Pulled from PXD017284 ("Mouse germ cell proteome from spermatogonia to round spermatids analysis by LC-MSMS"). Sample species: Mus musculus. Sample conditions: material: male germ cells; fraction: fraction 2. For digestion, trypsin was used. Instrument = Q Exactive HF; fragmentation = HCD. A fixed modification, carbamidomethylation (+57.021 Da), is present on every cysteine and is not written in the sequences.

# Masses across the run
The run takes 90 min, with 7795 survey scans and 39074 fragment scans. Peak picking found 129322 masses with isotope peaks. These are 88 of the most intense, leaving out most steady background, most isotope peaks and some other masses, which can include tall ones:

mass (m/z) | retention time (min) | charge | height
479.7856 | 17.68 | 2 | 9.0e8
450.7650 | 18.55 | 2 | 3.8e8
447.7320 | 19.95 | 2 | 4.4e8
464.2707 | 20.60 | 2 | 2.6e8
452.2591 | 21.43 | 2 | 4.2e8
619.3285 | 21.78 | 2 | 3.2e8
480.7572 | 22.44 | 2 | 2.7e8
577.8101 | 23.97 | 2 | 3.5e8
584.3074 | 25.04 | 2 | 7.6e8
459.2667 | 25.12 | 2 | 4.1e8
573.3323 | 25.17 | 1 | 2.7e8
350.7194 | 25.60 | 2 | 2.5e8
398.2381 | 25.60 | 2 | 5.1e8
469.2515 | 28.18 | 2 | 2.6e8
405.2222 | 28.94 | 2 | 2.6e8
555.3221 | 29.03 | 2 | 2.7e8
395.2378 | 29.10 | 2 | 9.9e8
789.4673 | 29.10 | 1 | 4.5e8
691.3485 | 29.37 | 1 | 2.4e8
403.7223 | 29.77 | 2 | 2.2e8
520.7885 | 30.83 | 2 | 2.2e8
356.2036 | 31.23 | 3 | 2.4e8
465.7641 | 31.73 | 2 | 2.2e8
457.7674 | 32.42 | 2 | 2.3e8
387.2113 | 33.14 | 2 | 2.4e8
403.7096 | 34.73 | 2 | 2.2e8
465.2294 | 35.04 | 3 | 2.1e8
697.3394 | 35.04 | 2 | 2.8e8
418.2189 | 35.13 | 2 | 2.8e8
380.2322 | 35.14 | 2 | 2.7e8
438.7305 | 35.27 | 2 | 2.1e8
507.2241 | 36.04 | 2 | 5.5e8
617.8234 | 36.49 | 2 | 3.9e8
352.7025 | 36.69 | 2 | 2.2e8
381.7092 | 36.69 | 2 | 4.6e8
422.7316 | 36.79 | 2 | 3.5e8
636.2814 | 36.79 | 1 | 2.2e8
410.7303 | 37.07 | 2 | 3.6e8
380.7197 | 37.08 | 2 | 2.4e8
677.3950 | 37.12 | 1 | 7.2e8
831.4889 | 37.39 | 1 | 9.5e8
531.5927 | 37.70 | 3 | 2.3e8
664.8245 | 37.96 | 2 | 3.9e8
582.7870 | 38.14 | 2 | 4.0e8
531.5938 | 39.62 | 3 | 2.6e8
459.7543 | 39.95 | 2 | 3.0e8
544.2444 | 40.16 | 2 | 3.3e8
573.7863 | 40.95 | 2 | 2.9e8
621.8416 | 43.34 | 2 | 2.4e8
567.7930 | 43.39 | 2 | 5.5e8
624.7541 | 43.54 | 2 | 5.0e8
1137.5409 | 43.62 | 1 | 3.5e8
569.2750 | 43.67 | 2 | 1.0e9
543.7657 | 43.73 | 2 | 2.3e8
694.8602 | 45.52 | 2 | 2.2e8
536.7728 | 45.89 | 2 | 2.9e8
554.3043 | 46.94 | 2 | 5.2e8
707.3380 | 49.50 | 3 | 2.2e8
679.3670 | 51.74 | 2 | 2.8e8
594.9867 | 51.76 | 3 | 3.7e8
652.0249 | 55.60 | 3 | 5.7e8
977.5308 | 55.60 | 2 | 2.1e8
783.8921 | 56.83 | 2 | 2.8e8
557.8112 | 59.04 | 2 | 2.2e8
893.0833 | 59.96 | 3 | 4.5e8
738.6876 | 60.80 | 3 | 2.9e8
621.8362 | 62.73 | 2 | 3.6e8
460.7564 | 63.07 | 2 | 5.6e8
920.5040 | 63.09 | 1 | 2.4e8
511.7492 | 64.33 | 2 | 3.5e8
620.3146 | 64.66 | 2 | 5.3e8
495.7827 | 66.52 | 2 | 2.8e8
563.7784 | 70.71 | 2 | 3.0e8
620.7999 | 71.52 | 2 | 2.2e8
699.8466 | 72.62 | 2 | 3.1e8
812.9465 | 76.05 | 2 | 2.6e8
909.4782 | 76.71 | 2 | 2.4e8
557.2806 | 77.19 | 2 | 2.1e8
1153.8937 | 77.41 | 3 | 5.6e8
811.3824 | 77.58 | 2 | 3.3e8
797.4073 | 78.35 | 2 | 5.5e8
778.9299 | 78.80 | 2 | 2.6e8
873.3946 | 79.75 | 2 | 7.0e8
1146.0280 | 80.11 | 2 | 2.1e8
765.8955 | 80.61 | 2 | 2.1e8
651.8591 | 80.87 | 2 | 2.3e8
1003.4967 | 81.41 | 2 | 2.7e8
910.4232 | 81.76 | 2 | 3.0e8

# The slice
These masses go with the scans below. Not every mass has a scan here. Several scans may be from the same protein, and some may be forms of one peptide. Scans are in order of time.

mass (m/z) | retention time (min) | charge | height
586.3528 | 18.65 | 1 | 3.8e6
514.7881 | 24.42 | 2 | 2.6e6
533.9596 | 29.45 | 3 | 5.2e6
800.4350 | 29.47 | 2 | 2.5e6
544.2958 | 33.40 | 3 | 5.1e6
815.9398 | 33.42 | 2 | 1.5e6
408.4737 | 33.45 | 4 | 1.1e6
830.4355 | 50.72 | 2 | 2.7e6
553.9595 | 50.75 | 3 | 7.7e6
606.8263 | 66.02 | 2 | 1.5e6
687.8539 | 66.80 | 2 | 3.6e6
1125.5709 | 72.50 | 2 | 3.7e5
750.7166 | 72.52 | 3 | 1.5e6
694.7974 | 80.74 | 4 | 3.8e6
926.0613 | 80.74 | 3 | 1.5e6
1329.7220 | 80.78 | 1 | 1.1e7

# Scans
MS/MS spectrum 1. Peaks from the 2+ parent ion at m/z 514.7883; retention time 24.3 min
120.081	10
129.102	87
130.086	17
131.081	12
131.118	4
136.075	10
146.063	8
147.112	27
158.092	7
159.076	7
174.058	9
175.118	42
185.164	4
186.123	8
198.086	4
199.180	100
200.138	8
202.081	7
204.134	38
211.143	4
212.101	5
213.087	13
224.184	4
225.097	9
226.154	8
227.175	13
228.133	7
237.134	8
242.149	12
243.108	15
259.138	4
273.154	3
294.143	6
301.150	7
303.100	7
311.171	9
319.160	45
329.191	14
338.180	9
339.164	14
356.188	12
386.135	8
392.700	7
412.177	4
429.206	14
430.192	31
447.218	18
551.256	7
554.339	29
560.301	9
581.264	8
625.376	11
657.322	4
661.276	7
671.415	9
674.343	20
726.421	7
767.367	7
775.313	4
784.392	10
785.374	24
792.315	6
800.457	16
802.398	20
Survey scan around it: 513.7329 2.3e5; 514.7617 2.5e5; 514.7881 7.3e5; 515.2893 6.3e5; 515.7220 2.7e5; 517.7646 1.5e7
Call: LIQNIQN(+0.98)GK
Probability: 99%
Source protein: Protein misato homolog 1 (Msto1, Q2YDW2)
Assignments: 147.112 y1+, 204.134 y2+, 319.160 y3+, 447.218 y4+, 560.301 y5+, 674.343 y6+, 802.398 y7+, 227.175 b2+, 129.102 y1-H2O+, 130.086 y1-NH3+, 186.123 y2-H2O+, 301.150 y3-H2O+, 429.206 y4-H2O+, 430.192 y4-NH3+, 657.322 y6-NH3+, 785.374 y7-NH3+, 199.180 a2+, 356.188 int(IQN)

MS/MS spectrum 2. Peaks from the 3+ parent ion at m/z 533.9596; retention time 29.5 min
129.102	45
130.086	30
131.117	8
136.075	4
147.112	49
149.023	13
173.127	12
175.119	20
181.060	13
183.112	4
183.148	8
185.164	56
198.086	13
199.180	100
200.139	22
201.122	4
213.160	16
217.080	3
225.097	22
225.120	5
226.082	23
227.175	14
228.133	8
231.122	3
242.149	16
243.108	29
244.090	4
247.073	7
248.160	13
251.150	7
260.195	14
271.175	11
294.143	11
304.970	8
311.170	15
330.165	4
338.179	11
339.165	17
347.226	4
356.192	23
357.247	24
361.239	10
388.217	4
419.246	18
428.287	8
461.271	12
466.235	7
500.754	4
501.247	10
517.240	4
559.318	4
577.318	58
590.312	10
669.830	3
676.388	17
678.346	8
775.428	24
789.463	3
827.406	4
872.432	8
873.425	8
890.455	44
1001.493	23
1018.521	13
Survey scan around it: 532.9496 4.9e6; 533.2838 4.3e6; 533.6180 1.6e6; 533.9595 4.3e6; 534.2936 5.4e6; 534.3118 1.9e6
Against scan 1, the neutral mass is about 571.29 Da heavier. Shared peaks include scan 1's b2+ and y1+. Moved by the same mass: scan 1's y2+ to 775.428 (y7+ here), y3+ to 890.455 (y8+ here), y4+ to 1018.521 (y9+ here).
Call: LIQNIQN(+0.98)GKENSIK
Probability: 99%
Source protein: Protein misato homolog 1 (Msto1, Q2YDW2)
Assignments: 147.112 y1+, 260.195 y2+, 347.226 y3+, 461.271 y4+, 590.312 y5+, 775.428 y7+, 388.217 y7++, 890.455 y8+, 1018.521 y9+, 227.175 b2+, 129.102 y1-H2O+, 130.086 y1-NH3+, 873.425 y8-NH3+, 1001.493 y9-NH3+, 500.754 y9-H2O++, 501.247 y9-NH3++, 678.346 y12-H2O++, 199.180 a2+, 356.192 int(IQN)

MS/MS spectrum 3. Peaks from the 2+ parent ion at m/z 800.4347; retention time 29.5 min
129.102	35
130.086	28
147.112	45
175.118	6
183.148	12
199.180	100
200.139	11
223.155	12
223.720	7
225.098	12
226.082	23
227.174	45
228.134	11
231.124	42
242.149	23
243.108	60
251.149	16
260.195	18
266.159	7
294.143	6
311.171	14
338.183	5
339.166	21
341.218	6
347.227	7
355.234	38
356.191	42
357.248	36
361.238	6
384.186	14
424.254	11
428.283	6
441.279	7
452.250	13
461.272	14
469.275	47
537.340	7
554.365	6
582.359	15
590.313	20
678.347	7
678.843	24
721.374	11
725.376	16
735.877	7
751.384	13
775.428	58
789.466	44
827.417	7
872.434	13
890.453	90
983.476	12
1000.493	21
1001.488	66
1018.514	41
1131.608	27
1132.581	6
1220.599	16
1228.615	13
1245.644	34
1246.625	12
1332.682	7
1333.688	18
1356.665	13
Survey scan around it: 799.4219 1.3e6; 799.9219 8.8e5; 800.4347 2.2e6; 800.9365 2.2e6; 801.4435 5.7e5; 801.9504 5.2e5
Same neutral mass as scan 2, at another charge and at about the same time. Recurring here: scan 2's y1+, y2+, y3+, y4+, y5+, y7+, y8+ and y9+.
Call: LIQNIQN(+0.98)GKENSIK
Probability: 99%
Source protein: Protein misato homolog 1 (Msto1, Q2YDW2)
Assignments: 147.112 y1+, 260.195 y2+, 347.227 y3+, 461.272 y4+, 590.313 y5+, 775.428 y7+, 890.453 y8+, 1018.514 y9+, 1131.608 y10+, 1245.644 y11+, 227.174 b2+, 355.234 b3+, 469.275 b4+, 582.359 b5+, 129.102 y1-H2O+, 130.086 y1-NH3+, 1000.493 y9-H2O+, 1001.488 y9-NH3+, 1228.615 y11-NH3+, 1356.665 y12-NH3+, 678.347 y12-H2O++, 678.843 y12-NH3++, 452.250 b4-NH3+, 199.180 a2+, 441.279 a4+, 554.365 a5+, 200.139 int(NI-CO), 228.134 int(NI), 242.149 int(IQ), 243.108 int(QN), 356.191 int(IQN)

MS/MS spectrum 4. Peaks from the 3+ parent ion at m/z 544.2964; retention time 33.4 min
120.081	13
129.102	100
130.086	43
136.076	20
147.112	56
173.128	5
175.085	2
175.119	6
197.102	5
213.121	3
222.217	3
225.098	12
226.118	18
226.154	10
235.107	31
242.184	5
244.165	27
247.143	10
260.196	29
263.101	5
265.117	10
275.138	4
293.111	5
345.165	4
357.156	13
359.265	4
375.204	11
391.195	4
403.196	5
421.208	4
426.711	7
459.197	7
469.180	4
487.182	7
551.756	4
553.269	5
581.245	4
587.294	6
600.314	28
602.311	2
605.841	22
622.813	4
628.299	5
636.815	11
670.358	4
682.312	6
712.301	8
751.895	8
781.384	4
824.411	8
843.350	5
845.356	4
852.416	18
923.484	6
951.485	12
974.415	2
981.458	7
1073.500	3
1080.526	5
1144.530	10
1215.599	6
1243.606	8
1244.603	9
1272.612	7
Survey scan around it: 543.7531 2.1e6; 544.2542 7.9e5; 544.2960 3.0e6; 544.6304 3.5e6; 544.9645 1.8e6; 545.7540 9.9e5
Call: KYEPPRSDEVAVLK
Probability: 99%
Source protein: Cyclin-H (Ccnh, Q61458)
Assignments: 147.112 y1+, 260.196 y2+, 359.265 y3+, 605.841 y11++, 670.358 y12++, 751.895 y13++, 421.208 b3+, 551.756 b9++, 1272.612 b11+, 636.815 b11++, 129.102 y1-H2O+, 130.086 y1-NH3+, 242.184 y2-H2O+, 275.138 b2-NH3+, 403.196 b3-H2O+, 628.299 b11-NH3++, 553.269 int(PPRSD), 682.312 int(PPRSDE), 136.076 immonium Y

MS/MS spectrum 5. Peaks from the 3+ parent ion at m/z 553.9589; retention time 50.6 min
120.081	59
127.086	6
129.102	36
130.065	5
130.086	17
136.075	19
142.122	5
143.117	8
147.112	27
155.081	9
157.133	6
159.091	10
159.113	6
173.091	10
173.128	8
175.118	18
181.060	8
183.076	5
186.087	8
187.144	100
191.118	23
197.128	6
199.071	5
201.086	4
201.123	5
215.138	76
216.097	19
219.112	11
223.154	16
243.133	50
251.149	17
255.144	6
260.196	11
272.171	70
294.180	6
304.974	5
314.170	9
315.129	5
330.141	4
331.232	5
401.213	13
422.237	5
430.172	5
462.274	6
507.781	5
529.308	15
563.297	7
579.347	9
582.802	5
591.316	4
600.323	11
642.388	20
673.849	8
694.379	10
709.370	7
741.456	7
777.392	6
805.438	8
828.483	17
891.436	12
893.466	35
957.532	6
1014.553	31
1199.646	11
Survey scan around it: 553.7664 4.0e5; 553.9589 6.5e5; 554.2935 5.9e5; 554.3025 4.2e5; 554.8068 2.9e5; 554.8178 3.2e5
Call: LEAFGQGESVLKEPR
Probability: 99%
Source protein: Protein misato homolog 1 (Msto1, Q2YDW2)
Assignments: 175.118 y1+, 272.171 y2+, 401.213 y3+, 529.308 y4+, 642.388 y5+, 741.456 y6+, 828.483 y7+, 957.532 y8+, 1014.553 y9+, 507.781 y9++, 600.323 y11++, 673.849 y12++, 709.370 y13++, 243.133 b2+, 314.170 b3+, 255.144 y2-NH3+, 563.297 y10-NH3++, 591.316 y11-H2O++, 215.138 a2+, 173.091 int(EA-CO), 183.076 int(EA-H2O), 186.087 int(GQ), 191.118 int(AF-CO), 201.086 int(EA), 219.112 int(AF), 315.129 int(QGE), 120.081 immonium F

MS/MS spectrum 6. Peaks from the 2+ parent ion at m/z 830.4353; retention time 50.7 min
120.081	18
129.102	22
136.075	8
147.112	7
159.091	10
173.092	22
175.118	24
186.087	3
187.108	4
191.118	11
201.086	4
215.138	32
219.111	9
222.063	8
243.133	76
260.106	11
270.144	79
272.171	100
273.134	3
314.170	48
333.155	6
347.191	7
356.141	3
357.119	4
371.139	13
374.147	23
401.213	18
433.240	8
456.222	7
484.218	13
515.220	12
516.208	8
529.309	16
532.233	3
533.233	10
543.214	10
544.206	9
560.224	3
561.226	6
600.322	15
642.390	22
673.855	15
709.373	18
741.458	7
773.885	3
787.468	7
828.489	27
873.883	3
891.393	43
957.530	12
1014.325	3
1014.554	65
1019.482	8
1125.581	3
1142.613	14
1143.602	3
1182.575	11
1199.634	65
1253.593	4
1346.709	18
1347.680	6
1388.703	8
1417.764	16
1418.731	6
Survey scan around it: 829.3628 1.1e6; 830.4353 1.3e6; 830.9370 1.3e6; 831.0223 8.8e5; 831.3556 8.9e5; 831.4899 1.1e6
The same neutral mass as scan 5, at another charge and at about the same time. The peaks in common include scan 5's y5+, y6+, y7+, y8+, y9+, y11++, y12++ and y13++.
Call: LEAFGQGESVLKEPR
Probability: 99%
Source protein: Protein misato homolog 1 (Msto1, Q2YDW2)
Assignments: 175.118 y1+, 272.171 y2+, 401.213 y3+, 529.309 y4+, 642.390 y5+, 741.458 y6+, 828.489 y7+, 957.530 y8+, 1014.554 y9+, 1142.613 y10+, 1199.634 y11+, 600.322 y11++, 1346.709 y12+, 673.855 y12++, 709.373 y13++, 243.133 b2+, 314.170 b3+, 1388.703 b13+, 1125.581 y10-NH3+, 215.138 a2+, 173.092 int(EA-CO), 186.087 int(GQ), 187.108 int(SV), 191.118 int(AF-CO), 201.086 int(EA), 219.111 int(AF), 333.155 int(FGQ), 120.081 immonium F

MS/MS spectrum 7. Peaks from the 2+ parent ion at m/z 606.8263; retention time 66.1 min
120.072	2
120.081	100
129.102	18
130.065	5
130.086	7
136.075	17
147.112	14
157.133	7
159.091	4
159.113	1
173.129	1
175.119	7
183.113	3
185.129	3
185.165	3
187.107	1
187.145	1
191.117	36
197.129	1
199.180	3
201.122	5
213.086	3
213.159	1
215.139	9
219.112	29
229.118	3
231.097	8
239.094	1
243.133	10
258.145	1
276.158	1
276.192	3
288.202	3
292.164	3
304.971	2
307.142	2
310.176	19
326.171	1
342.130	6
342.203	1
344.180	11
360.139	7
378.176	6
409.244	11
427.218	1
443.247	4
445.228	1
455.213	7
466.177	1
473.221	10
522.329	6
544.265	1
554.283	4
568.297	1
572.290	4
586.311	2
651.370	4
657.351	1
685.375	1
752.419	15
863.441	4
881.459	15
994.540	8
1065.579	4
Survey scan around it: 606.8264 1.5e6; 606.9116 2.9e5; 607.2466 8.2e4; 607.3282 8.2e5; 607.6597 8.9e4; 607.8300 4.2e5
Call: FAIETELVYK
Probability: 99%
Source protein: ATPase MORC2A (Morc2a, Q69ZX6)
Assignments: 147.112 y1+, 310.176 y2+, 409.244 y3+, 522.329 y4+, 651.370 y5+, 752.419 y6+, 881.459 y7+, 994.540 y8+, 1065.579 y9+, 219.112 b2+, 129.102 y1-H2O+, 130.086 y1-NH3+, 292.164 y2-H2O+, 863.441 y7-H2O+, 191.117 a2+, 157.133 int(AI-CO), 185.129 int(AI), 185.165 int(LV-CO), 213.086 int(ET-H2O), 213.159 int(LV), 215.139 int(IE-CO), 231.097 int(ET), 243.133 int(IE), 326.171 int(IET-H2O), 342.130 int(ETE-H2O), 342.203 int(ELV), 344.180 int(IET), 360.139 int(ETE), 443.247 int(TELV), 473.221 int(IETE), 120.081 immonium F, 136.075 immonium Y

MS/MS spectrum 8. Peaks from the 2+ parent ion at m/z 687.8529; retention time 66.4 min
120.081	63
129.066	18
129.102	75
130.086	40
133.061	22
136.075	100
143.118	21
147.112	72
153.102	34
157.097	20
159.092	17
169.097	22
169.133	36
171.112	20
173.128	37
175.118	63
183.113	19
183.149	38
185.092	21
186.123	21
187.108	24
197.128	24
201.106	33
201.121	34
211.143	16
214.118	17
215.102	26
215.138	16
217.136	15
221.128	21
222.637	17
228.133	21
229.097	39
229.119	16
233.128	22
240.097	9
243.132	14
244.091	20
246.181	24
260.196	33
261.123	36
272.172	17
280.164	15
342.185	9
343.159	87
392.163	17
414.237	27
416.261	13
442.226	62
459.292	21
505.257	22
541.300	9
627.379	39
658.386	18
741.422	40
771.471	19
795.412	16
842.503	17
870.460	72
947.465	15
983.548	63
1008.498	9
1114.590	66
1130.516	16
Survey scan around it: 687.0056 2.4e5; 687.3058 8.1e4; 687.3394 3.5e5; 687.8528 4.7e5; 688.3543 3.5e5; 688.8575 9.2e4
Call: YPMLENPEILR
Probability: 99%
Source protein: Cyclin-H (Ccnh, Q61458)
Assignments: 175.118 y1+, 627.379 y5+, 741.422 y6+, 870.460 y7+, 983.548 y8+, 1114.590 y9+, 261.123 b2+, 392.163 b3+, 233.128 a2+, 342.185 int(PML), 136.075 immonium Y

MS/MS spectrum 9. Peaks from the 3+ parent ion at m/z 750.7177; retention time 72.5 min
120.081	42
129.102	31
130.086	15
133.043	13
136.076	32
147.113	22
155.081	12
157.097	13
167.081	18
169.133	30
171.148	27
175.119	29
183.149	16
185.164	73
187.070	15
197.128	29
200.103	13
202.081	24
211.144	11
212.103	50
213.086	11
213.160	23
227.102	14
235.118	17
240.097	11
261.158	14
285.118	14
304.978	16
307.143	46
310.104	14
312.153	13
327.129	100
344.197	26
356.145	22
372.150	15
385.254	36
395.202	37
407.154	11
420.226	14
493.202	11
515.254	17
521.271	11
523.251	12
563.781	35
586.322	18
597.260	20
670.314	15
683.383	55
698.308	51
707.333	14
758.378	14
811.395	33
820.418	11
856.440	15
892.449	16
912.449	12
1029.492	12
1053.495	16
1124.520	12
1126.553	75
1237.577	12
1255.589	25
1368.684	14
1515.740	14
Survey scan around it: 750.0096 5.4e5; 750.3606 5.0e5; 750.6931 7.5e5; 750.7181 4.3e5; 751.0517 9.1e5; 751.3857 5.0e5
Call: VLPNDPVFLEPHEELTLCK
Probability: 99%
Source protein: Cyclin-H (Ccnh, Q61458)
Assignments: 147.113 y1+, 307.143 y2+, 420.226 y3+, 521.271 y4+, 892.449 y7+, 1029.492 y8+, 515.254 y8++, 1126.553 y9+, 563.781 y9++, 1255.589 y10+, 1368.684 y11+, 1515.740 y12+, 758.378 y12++, 856.440 y14++, 213.160 b2+, 129.102 y1-H2O+, 130.086 y1-NH3+, 1237.577 y10-H2O+, 185.164 a2+, 312.153 int(DPV), 327.129 int(PND), 344.197 int(PVF), 493.202 int(EPHE), 523.251 int(PNDPV), 586.322 int(PVFLE), 670.314 int(PNDPVF), 707.333 int(PHEELT), 120.081 immonium F, 133.043 immonium C(cam)
Another precursor seems to contribute: SNTSPEELGPLANQLTSDYGR, charge 3, m/z 750.36; its peaks: 175.119 y1+, 202.081 b2+, 395.202 y3+, 597.260 y5+, 698.308 y6+, 811.395 y7+, 1053.495 y9+

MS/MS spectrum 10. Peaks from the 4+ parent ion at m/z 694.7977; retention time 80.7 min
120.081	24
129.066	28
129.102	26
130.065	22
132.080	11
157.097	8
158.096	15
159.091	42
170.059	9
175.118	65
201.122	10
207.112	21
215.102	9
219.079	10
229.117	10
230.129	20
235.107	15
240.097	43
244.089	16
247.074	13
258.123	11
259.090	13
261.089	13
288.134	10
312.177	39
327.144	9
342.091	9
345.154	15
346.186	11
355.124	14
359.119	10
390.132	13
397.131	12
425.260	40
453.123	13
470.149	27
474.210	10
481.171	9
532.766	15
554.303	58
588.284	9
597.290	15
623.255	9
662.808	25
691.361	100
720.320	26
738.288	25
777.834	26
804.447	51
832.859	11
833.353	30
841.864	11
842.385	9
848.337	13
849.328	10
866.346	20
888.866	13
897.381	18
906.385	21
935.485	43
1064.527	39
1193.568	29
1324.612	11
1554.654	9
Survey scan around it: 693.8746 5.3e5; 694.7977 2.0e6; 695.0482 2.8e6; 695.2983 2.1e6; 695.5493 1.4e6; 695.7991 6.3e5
Call: WASFMDAGVEQDDMEEMLHELHR
Probability: 99%
Source protein: Protein misato homolog 1 (Msto1, Q2YDW2)
Assignments: 175.118 y1+, 312.177 y2+, 425.260 y3+, 554.303 y4+, 691.361 y5+, 346.186 y5++, 804.447 y6+, 935.485 y7+, 1064.527 y8+, 532.766 y8++, 1193.568 y9+, 597.290 y9++, 1324.612 y10+, 662.808 y10++, 720.320 y11++, 1554.654 y12+, 777.834 y12++, 841.864 y13++, 906.385 y14++, 258.123 b2+, 345.154 b3+, 738.288 b6+, 866.346 b8+, 588.284 y9-H2O++, 832.859 y13-H2O++, 833.353 y13-NH3++, 897.381 y14-H2O++, 327.144 b3-H2O+, 474.210 b4-H2O+, 848.337 b8-H2O+, 230.129 a2+, 129.066 int(AG), 129.102 int(GV-CO), 157.097 int(GV), 201.122 int(VE-CO), 207.112 int(SF-CO), 219.079 int(MD-CO), 229.117 int(VE), 235.107 int(SF), 244.089 int(QD), 247.074 int(MD), 259.090 int(EE), 261.089 int(ME), 359.119 int(QDD), 390.132 int(MEE), 481.171 int(SFMD), 120.081 immonium F, 159.091 immonium W

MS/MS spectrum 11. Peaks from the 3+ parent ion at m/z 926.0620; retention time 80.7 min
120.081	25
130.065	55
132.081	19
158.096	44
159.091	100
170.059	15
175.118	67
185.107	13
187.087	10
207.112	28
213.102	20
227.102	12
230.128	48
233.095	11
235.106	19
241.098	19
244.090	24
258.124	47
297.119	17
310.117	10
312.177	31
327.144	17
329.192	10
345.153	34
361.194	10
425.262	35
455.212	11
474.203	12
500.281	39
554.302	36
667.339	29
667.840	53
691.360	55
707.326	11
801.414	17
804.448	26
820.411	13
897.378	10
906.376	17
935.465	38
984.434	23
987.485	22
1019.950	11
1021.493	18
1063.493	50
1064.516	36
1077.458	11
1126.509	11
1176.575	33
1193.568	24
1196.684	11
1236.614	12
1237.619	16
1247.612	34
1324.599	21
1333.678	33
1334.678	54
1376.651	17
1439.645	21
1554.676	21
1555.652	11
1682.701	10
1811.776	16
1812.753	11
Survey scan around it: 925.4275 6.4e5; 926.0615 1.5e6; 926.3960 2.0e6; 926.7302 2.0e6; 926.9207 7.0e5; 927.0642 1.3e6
Same neutral mass as scan 10, in a different charge state and at about the same time. Shared peaks include that scan's y4+, y5+, y6+, y8+, y9+, y10+, y12+ and y14++.
Call: WASFMDAGVEQDDMEEMLHELHR
Probability: 99%
Source protein: Protein misato homolog 1 (Msto1, Q2YDW2)
Assignments: 175.118 y1+, 312.177 y2+, 425.262 y3+, 554.302 y4+, 691.360 y5+, 804.448 y6+, 1064.516 y8+, 1193.568 y9+, 1324.599 y10+, 1439.645 y11+, 1554.676 y12+, 1682.701 y13+, 1811.776 y14+, 906.376 y14++, 984.434 y16++, 1019.950 y17++, 1077.458 y18++, 258.124 b2+, 345.153 b3+, 897.378 y14-H2O++, 327.144 b3-H2O+, 230.128 a2+, 207.112 int(SF-CO), 235.106 int(SF), 244.090 int(QD), 120.081 immonium F, 159.091 immonium W

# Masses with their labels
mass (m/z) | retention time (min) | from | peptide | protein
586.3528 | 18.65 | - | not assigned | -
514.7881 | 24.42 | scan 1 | LIQNIQN(+0.98)GK | Msto1
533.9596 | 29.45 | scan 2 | LIQNIQN(+0.98)GKENSIK | Msto1
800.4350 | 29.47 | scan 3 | LIQNIQN(+0.98)GKENSIK | Msto1
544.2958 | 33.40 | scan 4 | KYEPPRSDEVAVLK | Ccnh
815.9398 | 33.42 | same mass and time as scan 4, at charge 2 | KYEPPRSDEVAVLK | Ccnh
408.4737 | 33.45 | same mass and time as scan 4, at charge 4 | KYEPPRSDEVAVLK | Ccnh
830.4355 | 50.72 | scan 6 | LEAFGQGESVLKEPR | Msto1
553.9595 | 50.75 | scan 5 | LEAFGQGESVLKEPR | Msto1
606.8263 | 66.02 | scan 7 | FAIETELVYK | Morc2a
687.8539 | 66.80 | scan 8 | YPMLENPEILR | Ccnh
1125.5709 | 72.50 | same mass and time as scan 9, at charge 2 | VLPNDPVFLEPHEELTLCK | Ccnh
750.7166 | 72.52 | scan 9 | VLPNDPVFLEPHEELTLCK | Ccnh
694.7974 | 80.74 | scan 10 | WASFMDAGVEQDDMEEMLHELHR | Msto1
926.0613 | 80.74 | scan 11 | WASFMDAGVEQDDMEEMLHELHR | Msto1
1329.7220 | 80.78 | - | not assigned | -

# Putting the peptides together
- Scans 1, 2, 3, 5, 6, 10 and 11: 4 peptides of Protein misato homolog 1 (Msto1, Q2YDW2). These scans cover residues 135-148, 178-192 and 521-543 of its 556 residues.
- Scans 4, 8 and 9: 3 peptides of Cyclin-H (Ccnh, Q61458). These scans cover residues 40-58, 178-188 and 261-274 of its 323 residues.